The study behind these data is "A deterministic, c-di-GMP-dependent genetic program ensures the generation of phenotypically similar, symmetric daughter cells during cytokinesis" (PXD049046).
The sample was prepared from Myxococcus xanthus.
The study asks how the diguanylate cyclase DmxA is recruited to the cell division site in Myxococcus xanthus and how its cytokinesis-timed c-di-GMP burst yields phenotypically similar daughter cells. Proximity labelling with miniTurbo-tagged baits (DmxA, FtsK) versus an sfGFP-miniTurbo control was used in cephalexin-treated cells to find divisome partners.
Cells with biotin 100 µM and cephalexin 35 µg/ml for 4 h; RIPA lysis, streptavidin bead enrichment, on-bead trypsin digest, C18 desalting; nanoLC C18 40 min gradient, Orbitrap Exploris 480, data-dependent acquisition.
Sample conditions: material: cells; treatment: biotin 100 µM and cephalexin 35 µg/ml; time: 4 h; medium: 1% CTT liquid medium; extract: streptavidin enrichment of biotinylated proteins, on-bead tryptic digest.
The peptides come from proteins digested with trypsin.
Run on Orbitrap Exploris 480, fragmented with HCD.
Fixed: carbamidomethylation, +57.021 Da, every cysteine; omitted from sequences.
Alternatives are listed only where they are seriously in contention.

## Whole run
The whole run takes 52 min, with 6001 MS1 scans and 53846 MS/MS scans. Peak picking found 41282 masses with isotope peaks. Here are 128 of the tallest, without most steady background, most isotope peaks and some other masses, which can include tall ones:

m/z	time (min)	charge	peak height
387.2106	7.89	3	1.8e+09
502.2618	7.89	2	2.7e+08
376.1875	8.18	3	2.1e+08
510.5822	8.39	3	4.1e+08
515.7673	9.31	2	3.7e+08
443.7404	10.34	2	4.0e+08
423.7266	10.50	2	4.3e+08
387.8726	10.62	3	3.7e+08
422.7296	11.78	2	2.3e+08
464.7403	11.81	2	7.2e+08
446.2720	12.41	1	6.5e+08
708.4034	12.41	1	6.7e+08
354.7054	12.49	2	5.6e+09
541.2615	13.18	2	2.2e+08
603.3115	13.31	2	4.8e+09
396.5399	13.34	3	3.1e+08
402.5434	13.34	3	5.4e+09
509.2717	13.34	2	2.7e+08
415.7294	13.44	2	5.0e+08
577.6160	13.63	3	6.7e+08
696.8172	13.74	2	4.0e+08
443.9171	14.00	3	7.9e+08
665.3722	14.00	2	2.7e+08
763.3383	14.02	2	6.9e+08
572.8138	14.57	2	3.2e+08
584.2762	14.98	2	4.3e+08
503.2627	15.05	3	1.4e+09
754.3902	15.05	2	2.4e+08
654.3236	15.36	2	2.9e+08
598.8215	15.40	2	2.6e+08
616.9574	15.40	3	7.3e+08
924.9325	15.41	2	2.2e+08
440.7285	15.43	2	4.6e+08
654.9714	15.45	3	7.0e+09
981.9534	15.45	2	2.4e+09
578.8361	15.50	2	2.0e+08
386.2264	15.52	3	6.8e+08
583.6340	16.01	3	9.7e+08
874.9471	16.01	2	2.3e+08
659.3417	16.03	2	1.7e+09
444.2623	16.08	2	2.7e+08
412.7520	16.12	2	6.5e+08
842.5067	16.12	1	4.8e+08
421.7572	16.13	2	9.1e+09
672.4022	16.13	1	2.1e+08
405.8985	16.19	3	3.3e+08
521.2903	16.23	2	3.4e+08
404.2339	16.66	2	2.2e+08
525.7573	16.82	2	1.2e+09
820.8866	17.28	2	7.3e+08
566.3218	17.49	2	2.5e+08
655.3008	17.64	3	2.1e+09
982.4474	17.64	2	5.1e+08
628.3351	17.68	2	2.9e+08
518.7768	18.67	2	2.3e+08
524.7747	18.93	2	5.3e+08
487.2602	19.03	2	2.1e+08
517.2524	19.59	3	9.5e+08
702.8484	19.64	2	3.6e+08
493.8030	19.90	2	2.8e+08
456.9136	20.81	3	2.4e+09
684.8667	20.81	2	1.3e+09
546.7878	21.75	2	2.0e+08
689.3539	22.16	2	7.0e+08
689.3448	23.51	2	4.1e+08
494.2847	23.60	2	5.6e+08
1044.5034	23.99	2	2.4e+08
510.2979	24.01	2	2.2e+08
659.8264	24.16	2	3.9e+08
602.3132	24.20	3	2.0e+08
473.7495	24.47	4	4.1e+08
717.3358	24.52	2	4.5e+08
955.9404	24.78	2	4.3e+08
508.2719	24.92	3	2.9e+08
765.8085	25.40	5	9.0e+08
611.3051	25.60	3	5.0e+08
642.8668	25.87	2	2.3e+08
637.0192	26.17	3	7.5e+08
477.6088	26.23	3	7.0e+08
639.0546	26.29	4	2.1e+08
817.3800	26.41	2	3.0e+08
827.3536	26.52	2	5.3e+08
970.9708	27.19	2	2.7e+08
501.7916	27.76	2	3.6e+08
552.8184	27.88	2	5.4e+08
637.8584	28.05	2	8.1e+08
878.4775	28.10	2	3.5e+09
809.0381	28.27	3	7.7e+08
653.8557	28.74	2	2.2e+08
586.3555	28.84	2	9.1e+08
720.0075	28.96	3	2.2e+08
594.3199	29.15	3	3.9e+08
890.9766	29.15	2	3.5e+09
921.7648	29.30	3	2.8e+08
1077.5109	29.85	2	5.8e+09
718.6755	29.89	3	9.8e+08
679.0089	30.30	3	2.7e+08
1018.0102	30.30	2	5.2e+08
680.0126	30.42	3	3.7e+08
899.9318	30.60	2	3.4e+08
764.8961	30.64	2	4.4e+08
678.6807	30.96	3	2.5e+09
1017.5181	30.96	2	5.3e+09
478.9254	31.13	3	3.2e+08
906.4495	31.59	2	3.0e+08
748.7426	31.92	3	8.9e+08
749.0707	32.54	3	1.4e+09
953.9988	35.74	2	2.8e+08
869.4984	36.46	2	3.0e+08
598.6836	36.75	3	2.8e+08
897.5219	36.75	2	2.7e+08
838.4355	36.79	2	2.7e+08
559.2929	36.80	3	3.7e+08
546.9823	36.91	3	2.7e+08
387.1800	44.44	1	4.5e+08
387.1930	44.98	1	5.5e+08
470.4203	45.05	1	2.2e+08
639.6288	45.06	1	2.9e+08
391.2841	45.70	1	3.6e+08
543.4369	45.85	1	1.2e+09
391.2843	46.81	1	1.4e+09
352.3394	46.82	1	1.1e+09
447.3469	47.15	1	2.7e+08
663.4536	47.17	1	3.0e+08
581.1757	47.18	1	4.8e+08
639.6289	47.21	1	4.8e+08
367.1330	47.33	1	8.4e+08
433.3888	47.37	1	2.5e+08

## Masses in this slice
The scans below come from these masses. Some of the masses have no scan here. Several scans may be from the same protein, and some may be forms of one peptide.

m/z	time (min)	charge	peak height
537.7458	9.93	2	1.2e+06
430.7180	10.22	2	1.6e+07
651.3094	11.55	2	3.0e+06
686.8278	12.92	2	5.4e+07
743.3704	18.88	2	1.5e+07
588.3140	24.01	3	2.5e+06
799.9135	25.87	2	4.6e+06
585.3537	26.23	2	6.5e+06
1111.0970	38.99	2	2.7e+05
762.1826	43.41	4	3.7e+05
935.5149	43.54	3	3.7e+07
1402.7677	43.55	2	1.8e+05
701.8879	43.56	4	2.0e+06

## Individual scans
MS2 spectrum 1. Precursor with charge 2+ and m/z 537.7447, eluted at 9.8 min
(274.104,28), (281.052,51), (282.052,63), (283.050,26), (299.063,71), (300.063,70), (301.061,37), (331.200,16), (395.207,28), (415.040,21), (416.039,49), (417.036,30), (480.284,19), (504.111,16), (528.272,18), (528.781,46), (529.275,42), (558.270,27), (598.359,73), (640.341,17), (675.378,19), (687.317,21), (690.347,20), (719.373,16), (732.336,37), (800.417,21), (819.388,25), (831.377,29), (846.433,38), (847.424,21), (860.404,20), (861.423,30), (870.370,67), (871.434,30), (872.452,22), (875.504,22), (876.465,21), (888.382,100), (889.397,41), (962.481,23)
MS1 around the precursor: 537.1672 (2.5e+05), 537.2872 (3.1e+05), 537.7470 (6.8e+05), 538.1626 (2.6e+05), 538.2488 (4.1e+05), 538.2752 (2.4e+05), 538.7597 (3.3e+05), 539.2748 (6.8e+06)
Fragment matches: b4 at 395.207, b5 +Y at 558.270, b6 +E at 687.317, b8 +GS at 831.377, b9 +G at 888.382, b9-18 at 870.370
Plausible peptides:
1. GVTHYEGSGPA (secure)

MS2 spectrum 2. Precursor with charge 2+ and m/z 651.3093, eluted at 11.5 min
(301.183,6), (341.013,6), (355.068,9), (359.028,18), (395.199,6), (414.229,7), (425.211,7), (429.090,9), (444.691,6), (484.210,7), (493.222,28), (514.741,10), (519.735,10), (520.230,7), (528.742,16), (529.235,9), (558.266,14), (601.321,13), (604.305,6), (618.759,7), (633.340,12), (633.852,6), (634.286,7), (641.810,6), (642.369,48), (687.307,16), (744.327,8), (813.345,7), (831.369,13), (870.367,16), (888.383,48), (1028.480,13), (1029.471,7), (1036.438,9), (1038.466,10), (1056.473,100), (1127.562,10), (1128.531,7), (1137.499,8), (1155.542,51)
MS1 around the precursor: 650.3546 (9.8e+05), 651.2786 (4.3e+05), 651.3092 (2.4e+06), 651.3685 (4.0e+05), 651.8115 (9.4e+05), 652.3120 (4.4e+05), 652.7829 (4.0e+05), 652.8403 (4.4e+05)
Compared with scan 1, the neutral mass is about 227.13 Da heavier. The peaks in common include that scan's b4, b5, b6, b8 and b9.
Fragment matches: y4 at 414.229, b4 at 395.199, b5 +Y at 558.266, b6 +E at 687.307, b7 +G at 744.327, b8 +S at 831.369, b9 +G at 888.383, b9^2 at 444.691, b10^2 +P at 493.222, b11 +A at 1056.473, b11^2 at 528.742, b12 +V at 1155.542, b8-18 at 813.345, b9-18 at 870.367, b10-18^2 at 484.210, b11-18 at 1038.466, b11-18^2 at 519.735, a11 at 1028.480
Plausible peptides:
1. GVTHYEGSGPAVQ (secure)

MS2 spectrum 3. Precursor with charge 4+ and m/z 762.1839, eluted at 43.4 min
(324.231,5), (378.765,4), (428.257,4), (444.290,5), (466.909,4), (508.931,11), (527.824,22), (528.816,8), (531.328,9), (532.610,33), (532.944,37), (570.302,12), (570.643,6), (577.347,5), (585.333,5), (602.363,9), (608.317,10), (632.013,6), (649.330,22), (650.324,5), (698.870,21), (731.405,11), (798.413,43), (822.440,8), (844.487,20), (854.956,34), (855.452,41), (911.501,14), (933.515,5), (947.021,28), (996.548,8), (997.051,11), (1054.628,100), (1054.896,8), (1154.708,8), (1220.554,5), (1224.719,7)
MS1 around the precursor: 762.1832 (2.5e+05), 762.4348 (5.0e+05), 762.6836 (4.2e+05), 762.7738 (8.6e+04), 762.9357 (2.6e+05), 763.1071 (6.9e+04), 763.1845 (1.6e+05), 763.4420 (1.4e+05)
Fragment matches: y4 at 444.290, y5 +S at 531.328, y6 +A at 602.363, y7 +E at 731.405, y8 +L at 844.487, y10 +PI at 1054.628, y10^2 at 527.824, y11^2 +V at 577.347, y12 +A at 1224.719, b13^2 at 649.330, b14^2 +V at 698.870, b15^3 +Q at 508.931, b16^2 +A at 798.413, b16^3 at 532.610, b17^2 +L at 854.956, b17^3 at 570.302, b18^2 +L at 911.501, b19^2 +A at 947.021, b20^2 +V at 996.548, y6-17 at 585.333, int PIL at 324.231, b16^3 iso1 at 532.944, b17^2 iso1 at 855.452, b20^2 iso1 at 997.051
Plausible peptides:
1. LKGVTHYEGSGPAVQALLAVPILEASGLVR (probable)

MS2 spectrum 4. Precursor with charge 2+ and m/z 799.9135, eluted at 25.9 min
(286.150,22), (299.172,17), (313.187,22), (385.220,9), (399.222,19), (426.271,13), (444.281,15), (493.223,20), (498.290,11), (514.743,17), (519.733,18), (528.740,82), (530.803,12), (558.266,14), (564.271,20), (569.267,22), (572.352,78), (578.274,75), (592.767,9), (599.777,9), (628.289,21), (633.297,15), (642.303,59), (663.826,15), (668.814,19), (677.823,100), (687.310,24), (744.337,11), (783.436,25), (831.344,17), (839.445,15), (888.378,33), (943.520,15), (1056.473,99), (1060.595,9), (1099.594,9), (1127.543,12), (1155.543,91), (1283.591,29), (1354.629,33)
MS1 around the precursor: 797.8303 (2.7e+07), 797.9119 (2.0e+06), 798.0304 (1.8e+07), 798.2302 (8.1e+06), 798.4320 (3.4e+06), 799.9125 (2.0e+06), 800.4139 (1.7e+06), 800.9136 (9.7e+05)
Against scan 2, the neutral mass is about 297.21 Da heavier. The peaks in common include that scan's b5, b6, b7, b9, b10^2, b11, b11^2 and b12.
Fragment matches: y4 at 444.281, b5 at 558.266, b6 +E at 687.310, b7 +G at 744.337, b9 +SG at 888.378, b10^2 +P at 493.223, b11 +A at 1056.473, b11^2 at 528.740, b12 +V at 1155.543, b12^2 at 578.274, b13 +Q at 1283.591, b13^2 at 642.303, b14 +A at 1354.629, b14^2 at 677.823, y4-18 at 426.271, b11-18^2 at 519.733, b12-18^2 at 569.267, b13-18^2 at 633.297, b14-18^2 at 668.814, a12 at 1127.543, int AVQ at 299.172, int QAL at 313.187
Plausible peptides:
1. GVTHYEGSGPAVQALL (secure)

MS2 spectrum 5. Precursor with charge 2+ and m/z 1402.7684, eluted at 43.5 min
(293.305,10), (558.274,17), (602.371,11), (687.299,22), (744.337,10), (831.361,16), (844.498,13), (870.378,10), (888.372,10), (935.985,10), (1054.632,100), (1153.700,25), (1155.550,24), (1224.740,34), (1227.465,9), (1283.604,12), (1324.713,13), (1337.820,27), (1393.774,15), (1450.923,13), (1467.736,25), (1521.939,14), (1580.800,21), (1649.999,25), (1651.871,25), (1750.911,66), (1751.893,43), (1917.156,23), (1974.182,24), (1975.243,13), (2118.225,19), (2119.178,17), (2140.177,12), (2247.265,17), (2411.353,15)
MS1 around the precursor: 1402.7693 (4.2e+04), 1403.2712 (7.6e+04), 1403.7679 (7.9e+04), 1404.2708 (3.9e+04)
Compared with scan 3, the neutral mass is about 241.18 Da lighter. The peaks in common include that scan's y6, y8, y10 and y12.
Fragment matches: y6 at 602.371, y8 +LE at 844.498, y10 +PI at 1054.632, y11 +V at 1153.700, y12 +A at 1224.740, y13 +L at 1337.820, y14 +L at 1450.923, y15 +A at 1521.939, y16 +Q at 1649.999, y19 +PAV at 1917.156, y20 +G at 1974.182, y22 +GS at 2118.225, y23 +E at 2247.265, y26^2 +THY at 1324.713, b5 at 558.274, b6 +E at 687.299, b7 +G at 744.337, b8 +S at 831.361, b9 +G at 888.372, b12 +PAV at 1155.550, b13 +Q at 1283.604, b15 +AL at 1467.736, b16 +L at 1580.800, b17 +A at 1651.871, b18 +V at 1750.911, b9-18 at 870.378, precursor-18^2 at 1393.774
Plausible peptides:
1. GVTHYEGSGPAVQALLAVPILEASGLVR (secure)

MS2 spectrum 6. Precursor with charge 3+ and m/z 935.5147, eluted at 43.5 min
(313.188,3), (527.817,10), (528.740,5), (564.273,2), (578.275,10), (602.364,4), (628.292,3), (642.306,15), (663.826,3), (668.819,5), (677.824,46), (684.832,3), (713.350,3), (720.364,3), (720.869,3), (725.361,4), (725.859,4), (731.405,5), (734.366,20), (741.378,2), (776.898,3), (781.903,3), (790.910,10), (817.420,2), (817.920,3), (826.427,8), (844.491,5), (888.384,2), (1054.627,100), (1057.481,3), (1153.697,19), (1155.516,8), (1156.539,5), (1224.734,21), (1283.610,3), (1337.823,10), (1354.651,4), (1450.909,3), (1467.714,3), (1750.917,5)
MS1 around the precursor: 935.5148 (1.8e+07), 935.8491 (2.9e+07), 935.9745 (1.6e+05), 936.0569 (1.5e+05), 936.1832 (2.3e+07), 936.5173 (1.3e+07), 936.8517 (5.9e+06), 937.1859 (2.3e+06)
Same neutral mass as scan 5, in a different charge state and at about the same time. The peaks in common include that scan's b18, y6, y8, y10, y11, y12, y13 and y14.
Fragment matches: y6 at 602.364, y7 +E at 731.405, y8 +L at 844.491, y10 +PI at 1054.627, y10^2 at 527.817, y11 +V at 1153.697, y12 +A at 1224.734, y13 +L at 1337.823, y14 +L at 1450.909, b9 at 888.384, b11^2 +PA at 528.740, b12^2 +V at 578.275, b13 +Q at 1283.610, b13^2 at 642.306, b14 +A at 1354.651, b14^2 at 677.824, b15 +L at 1467.714, b15^2 at 734.366, b16^2 +L at 790.910, b17^2 +A at 826.427, b18 +V at 1750.917, b14-18^2 at 668.819, b15-18^2 at 725.361, b15-17^2 at 725.859, b16-18^2 at 781.903, b17-18^2 at 817.420, b17-17^2 at 817.920, int QAL at 313.188
Plausible peptides:
1. GVTHYEGSGPAVQALLAVPILEASGLVR (probable)

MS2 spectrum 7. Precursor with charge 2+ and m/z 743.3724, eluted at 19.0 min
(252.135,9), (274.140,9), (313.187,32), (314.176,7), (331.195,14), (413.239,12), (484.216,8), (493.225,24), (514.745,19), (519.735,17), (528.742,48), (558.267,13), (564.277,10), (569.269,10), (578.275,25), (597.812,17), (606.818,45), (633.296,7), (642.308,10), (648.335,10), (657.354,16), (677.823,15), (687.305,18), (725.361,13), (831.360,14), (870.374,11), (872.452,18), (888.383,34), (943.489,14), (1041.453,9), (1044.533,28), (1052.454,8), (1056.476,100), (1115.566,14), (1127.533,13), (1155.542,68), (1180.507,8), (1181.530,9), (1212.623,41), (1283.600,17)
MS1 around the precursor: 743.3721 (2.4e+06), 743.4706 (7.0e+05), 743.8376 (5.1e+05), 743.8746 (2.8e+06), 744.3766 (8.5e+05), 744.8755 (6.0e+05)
Compared with scan 4, the neutral mass is about 113.08 Da lighter. The peaks in common include scan 4's b10^2, b11, b11^2, b12, b12^2, b13, b13^2 and b14^2. Shifted by that mass: scan 4's y4 to 331.195 (y3 here).
Fragment matches: y3 +QAL at 331.195, b5 at 558.267, b6 +E at 687.305, b8 +GS at 831.360, b9 +G at 888.383, b10^2 +P at 493.225, b11 +A at 1056.476, b11^2 at 528.742, b12 +V at 1155.542, b12^2 at 578.275, b13 +Q at 1283.600, b13^2 at 642.308, b14^2 +A at 677.823, y3-18 at 313.187, y3-17 at 314.176, y4-17 at 413.239, b9-18 at 870.374, b10-18^2 at 484.216, b11-18^2 at 519.735, b12-18^2 at 569.269, b13-18^2 at 633.296
Plausible peptides:
1. GVTHYEGSGPAVQAL (secure)

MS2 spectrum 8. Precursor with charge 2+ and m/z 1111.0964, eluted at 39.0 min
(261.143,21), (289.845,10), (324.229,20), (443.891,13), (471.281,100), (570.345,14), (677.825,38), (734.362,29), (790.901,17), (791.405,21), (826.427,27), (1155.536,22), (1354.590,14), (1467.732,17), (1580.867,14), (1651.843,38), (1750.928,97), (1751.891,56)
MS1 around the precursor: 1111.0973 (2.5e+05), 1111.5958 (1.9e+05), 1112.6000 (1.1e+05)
Compared with scan 5, this peptide measures about 583.34 Da lighter. Recurring here: scan 5's b12, b15, b17 and b18. Moved by the same mass: scan 5's y10 to 471.281 (y4 here), y11 to 570.345 (y5 here).
Fragment matches: y2 +LE at 261.143, y4 +PI at 471.281, y5 +V at 570.345, b12 at 1155.536, b14^2 +QA at 677.825, b15 +L at 1467.732, b15^2 at 734.362, b16^2 +L at 790.901, b17 +A at 1651.843, b17^2 at 826.427, b18 +V at 1750.928, int PIL at 324.229, b16^2 iso1 at 791.405
Plausible peptides:
1. GVTHYEGSGPAVQALLAVPILE (probable)

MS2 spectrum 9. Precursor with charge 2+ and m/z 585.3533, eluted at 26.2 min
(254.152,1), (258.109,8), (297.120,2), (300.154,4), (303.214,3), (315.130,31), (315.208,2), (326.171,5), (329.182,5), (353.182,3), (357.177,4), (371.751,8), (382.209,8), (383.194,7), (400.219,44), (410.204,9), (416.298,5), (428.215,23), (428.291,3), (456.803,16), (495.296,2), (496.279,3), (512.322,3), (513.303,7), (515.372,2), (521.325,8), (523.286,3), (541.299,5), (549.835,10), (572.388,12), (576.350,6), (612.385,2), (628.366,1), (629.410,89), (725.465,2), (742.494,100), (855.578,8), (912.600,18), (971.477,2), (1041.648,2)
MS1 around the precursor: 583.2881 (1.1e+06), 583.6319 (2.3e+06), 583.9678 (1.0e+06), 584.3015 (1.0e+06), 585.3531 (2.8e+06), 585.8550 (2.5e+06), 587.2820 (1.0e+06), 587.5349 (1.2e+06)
Fragment matches: y2 +KR at 303.214, y3 +L at 416.298, y4 +V at 515.372, y5 +G at 572.388, y6 +G at 629.410, y6^2 at 315.208, y7 +I at 742.494, y7^2 at 371.751, y8 +I at 855.578, y8^2 at 428.291, y9 +G at 912.600, y9^2 at 456.803, y10 +E at 1041.648, y10^2 at 521.325, y11^2 +G at 549.835, b3 +AGE at 258.109, b4 +G at 315.130, b5 +I at 428.215, b6 +I at 541.299, y6-17 at 612.385, y7-17 at 725.465, y10-18^2 at 512.322, b4-18 at 297.120, b5-18 at 410.204, b6-18 at 523.286, a5 at 400.219, a6 at 513.303, precursor-18^2 at 576.350, int EGI at 300.154, int GEGI at 357.177
Plausible peptides:
1. AGEGIIGGVLKR (secure)

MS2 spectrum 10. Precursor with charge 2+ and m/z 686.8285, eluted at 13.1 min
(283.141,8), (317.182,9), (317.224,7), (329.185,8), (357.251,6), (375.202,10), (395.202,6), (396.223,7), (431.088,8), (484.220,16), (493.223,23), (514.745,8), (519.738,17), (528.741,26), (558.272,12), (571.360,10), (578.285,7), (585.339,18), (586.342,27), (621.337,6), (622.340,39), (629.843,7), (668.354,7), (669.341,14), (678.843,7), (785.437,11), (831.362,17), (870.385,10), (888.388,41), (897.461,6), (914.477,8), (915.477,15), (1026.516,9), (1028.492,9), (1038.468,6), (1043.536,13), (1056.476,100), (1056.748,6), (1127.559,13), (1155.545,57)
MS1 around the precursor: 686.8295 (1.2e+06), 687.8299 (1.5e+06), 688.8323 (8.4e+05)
Compared with scan 2, the neutral mass is about 71.04 Da heavier. The peaks in common include scan 2's b4, b5, b8, b9, b10^2, b11, b11^2 and b12.
Fragment matches: y3 +VQA at 317.182, b4 at 395.202, b5 +Y at 558.272, b8 +EGS at 831.362, b9 +G at 888.388, b10^2 +P at 493.223, b11 +A at 1056.476, b11^2 at 528.741, b12 +V at 1155.545, b9-18 at 870.385, b10-18^2 at 484.220, b11-18 at 1038.468, b11-18^2 at 519.738, int PAVQ at 396.223
Plausible peptides:
1. GVTHYEGSGPAVQA (secure)

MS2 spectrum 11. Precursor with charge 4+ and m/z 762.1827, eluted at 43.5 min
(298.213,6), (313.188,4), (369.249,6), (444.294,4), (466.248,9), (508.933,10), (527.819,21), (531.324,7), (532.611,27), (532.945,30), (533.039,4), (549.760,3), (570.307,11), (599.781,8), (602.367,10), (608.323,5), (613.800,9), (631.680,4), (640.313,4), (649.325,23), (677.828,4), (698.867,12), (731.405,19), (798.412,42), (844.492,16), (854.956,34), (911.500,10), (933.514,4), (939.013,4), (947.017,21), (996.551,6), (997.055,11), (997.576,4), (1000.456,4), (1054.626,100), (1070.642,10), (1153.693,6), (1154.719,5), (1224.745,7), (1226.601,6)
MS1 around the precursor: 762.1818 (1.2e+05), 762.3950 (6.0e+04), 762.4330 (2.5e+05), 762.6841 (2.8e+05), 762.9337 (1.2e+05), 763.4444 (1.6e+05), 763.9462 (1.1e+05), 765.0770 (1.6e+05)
The same precursor as scan 3 and at about the same time. The peaks in common include scan 3's y4, y5, y6, y7, y8, y10, y10^2 and y12.
Fragment matches: y4 at 444.294, y5 +S at 531.324, y6 +A at 602.367, y7 +E at 731.405, y8 +L at 844.492, y10 +PI at 1054.626, y10^2 at 527.819, y11 +V at 1153.693, y12 +A at 1224.745, b13^2 at 649.325, b14^2 +V at 698.867, b14^3 at 466.248, b15^3 +Q at 508.933, b16^2 +A at 798.412, b16^3 at 532.611, b17^2 +L at 854.956, b17^3 at 570.307, b18^2 +L at 911.500, b19^2 +A at 947.017, b19^3 at 631.680, b20^2 +V at 996.551, int ALL at 298.213, int QAL at 313.188, int ALLA at 369.249, b16^3 iso1 at 532.945, b20^2 iso1 at 997.055
Plausible peptides:
1. LKGVTHYEGSGPAVQALLAVPILEASGLVR (probable)

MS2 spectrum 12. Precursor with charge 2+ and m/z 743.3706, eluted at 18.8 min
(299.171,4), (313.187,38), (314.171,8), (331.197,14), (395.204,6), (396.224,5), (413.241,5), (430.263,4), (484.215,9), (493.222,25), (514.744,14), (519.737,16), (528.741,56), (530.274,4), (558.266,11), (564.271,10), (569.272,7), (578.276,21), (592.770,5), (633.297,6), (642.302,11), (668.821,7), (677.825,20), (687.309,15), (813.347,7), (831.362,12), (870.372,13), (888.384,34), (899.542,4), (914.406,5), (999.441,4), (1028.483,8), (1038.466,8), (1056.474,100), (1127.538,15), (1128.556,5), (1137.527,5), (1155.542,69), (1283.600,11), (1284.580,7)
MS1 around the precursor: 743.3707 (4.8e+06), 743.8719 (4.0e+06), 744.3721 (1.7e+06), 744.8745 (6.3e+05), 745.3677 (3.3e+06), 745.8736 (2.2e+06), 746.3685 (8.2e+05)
Same precursor as scan 7 and at about the same time. Recurring here: scan 7's b11, b11^2, b12, b12^2, b13, b13^2, b14^2 and y3.
Fragment matches: y3 +QAL at 331.197, y4 +V at 430.263, b4 at 395.204, b5 +Y at 558.266, b6 +E at 687.309, b8 +GS at 831.362, b9 +G at 888.384, b10^2 +P at 493.222, b11 +A at 1056.474, b11^2 at 528.741, b12 +V at 1155.542, b12^2 at 578.276, b13 +Q at 1283.600, b13^2 at 642.302, b14^2 +A at 677.825, y3-18 at 313.187, y3-17 at 314.171, y4-17 at 413.241, b8-18 at 813.347, b9-18 at 870.372, b10-18^2 at 484.215, b11-18 at 1038.466, b11-18^2 at 519.737, b12-18 at 1137.527, b12-18^2 at 569.272, b13-18^2 at 633.297, b14-18^2 at 668.821, a5 at 530.274, a11 at 1028.483, int AVQ at 299.171, int PAVQ at 396.224
Plausible peptides:
1. GVTHYEGSGPAVQAL (secure)

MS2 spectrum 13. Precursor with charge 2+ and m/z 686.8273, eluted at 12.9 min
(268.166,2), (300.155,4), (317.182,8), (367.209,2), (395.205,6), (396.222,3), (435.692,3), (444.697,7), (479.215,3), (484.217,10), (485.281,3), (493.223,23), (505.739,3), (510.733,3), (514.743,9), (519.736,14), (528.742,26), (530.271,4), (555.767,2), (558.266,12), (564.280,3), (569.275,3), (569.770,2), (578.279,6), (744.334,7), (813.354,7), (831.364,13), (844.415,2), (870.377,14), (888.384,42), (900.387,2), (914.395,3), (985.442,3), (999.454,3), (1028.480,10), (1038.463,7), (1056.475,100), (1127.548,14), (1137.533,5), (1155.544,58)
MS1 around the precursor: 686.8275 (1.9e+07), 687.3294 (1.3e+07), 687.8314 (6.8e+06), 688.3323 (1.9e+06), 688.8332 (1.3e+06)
Same precursor as scan 10 and at about the same time. Shared peaks include scan 10's b5, b8, b9, b10^2, b11, b11^2, b12 and y3.
Fragment matches: y3 +VQA at 317.182, b4 at 395.205, b5 +Y at 558.266, b7 +EG at 744.334, b8 +S at 831.364, b9 +G at 888.384, b9^2 at 444.697, b10 +P at 985.442, b10^2 at 493.223, b11 +A at 1056.475, b11^2 at 528.742, b12 +V at 1155.544, b12^2 at 578.279, y3-17 at 300.155, b8-18 at 813.354, b9-18 at 870.377, b9-18^2 at 435.692, b10-18^2 at 484.217, b11-18 at 1038.463, b11-18^2 at 519.736, b12-18 at 1137.533, b12-18^2 at 569.275, a4 at 367.209, a5 at 530.271, a11 at 1028.480, a12 at 1127.548, int PAV at 268.166, int PAVQ at 396.222
Plausible peptides:
1. GVTHYEGSGPAVQA (secure)

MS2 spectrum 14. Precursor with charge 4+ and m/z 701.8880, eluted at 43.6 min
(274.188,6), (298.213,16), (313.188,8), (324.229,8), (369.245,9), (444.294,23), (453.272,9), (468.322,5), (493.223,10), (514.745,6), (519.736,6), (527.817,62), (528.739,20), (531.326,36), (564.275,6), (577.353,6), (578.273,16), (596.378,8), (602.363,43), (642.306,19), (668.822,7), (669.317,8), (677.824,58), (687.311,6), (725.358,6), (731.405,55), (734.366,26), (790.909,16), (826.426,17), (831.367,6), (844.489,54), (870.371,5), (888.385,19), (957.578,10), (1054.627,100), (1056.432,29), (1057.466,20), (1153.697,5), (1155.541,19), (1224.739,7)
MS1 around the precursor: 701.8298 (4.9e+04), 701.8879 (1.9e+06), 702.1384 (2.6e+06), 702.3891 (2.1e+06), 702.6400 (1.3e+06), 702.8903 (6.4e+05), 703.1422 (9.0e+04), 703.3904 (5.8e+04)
The same neutral mass as scan 6, in a different charge state and at about the same time. Shared peaks include scan 6's b17^2, y6, y7, y8, y10, y10^2, y11 and y12.
Fragment matches: y2 +VR at 274.188, y4 +GL at 444.294, y5 +S at 531.326, y6 +A at 602.363, y7 +E at 731.405, y8 +L at 844.489, y9 +I at 957.578, y10 +P at 1054.627, y10^2 at 527.817, y11 +V at 1153.697, y11^2 at 577.353, y12 +A at 1224.739, b6 at 687.311, b8 +GS at 831.367, b9 +G at 888.385, b10^2 +P at 493.223, b11^2 +A at 528.739, b12 +V at 1155.541, b12^2 at 578.273, b13^2 +Q at 642.306, b14^2 +A at 677.824, b15^2 +L at 734.366, b16^2 +L at 790.909, b17^2 +A at 826.426, b9-18 at 870.371, b11-18^2 at 519.736, b14-18^2 at 668.822, b14-17^2 at 669.317, b15-18^2 at 725.358, int ALL at 298.213, int QAL at 313.188, int PIL at 324.229, int PILE at 453.272
Plausible peptides:
1. GVTHYEGSGPAVQALLAVPILEASGLVR (secure)

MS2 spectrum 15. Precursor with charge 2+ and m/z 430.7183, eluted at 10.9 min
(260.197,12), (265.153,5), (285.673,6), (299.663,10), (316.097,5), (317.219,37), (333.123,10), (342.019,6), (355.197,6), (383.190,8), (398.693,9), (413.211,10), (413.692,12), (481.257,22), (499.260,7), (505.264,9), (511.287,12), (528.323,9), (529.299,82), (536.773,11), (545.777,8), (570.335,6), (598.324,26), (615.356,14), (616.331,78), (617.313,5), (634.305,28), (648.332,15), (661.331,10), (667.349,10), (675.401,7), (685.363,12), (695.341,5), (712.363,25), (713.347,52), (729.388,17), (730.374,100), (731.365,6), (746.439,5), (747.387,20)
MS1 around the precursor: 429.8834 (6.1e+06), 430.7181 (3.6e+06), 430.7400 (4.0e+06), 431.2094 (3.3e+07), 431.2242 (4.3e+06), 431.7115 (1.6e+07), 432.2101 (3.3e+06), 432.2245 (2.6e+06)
Fragment matches: y2 +LK at 260.197, y3 +G at 317.219, y7 at 729.388, b3 +MNS at 333.123, y5-17 at 511.287, y6-17 at 598.324, y6-17^2 at 299.663, y7-17 at 712.363, b3-17 at 316.097
Plausible peptides:
1. MNSPNGLK (secure)

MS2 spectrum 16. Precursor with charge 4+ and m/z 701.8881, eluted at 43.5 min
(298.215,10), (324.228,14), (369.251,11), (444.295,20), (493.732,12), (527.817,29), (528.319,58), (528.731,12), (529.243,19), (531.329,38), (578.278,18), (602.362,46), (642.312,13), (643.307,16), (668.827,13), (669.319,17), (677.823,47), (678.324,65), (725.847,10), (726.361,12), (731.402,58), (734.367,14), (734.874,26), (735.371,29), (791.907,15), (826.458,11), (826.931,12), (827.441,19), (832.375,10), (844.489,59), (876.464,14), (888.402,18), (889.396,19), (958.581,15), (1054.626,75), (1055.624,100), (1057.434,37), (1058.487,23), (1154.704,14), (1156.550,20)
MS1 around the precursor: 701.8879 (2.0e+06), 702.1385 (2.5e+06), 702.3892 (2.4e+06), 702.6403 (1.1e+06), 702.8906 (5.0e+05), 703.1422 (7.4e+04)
Same precursor as scan 14 and at about the same time. The peaks in common include scan 14's b15^2, y4, y5, y6, y7, y8, y10 and y10^2.
Fragment matches: y4 at 444.295, y5 +S at 531.329, y6 +A at 602.362, y7 +E at 731.402, y8 +L at 844.489, y10 +PI at 1054.626, y10^2 at 527.817, b12^2 at 578.278, b13^2 +Q at 642.312, b14^2 +A at 677.823, b15^2 +L at 734.367, b14-18^2 at 668.827, b14-17^2 at 669.319, b15-17^2 at 725.847, int ALL at 298.215, int PIL at 324.228, int ALLA at 369.251, b14^2 iso1 at 678.324
Plausible peptides:
1. GVTHYEGSGPAVQALLAVPILEASGLVR (probable)

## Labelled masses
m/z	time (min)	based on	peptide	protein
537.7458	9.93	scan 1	GVTHYEGSGPA	diguanylate cyclase (Q1D632)
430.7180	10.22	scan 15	MNSPNGLK	diguanylate cyclase (Q1D632)
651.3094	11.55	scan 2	GVTHYEGSGPAVQ	diguanylate cyclase (Q1D632)
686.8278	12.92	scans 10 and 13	GVTHYEGSGPAVQA	diguanylate cyclase (Q1D632)
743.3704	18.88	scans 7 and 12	GVTHYEGSGPAVQAL	diguanylate cyclase (Q1D632)
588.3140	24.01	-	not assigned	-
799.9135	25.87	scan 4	GVTHYEGSGPAVQALL	diguanylate cyclase (Q1D632)
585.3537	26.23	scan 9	AGEGIIGGVLKR	diguanylate cyclase (Q1D632)
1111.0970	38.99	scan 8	GVTHYEGSGPAVQALLAVPILE	diguanylate cyclase (Q1D632)
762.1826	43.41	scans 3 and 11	LKGVTHYEGSGPAVQALLAVPILEASGLVR	diguanylate cyclase (Q1D632)
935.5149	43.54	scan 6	GVTHYEGSGPAVQALLAVPILEASGLVR	diguanylate cyclase (Q1D632)
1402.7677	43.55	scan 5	GVTHYEGSGPAVQALLAVPILEASGLVR	diguanylate cyclase (Q1D632)
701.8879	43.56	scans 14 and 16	GVTHYEGSGPAVQALLAVPILEASGLVR	diguanylate cyclase (Q1D632)

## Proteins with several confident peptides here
- Scans 1, 2, 3, 4, 5, 6, 7, 8, 9, 10, 11, 12, 13, 14, 15 and 16: 10 peptides of diguanylate cyclase (MXAN_3705, Q1D632). These scans cover residues 263-274 and 280-315 of its 710 residues.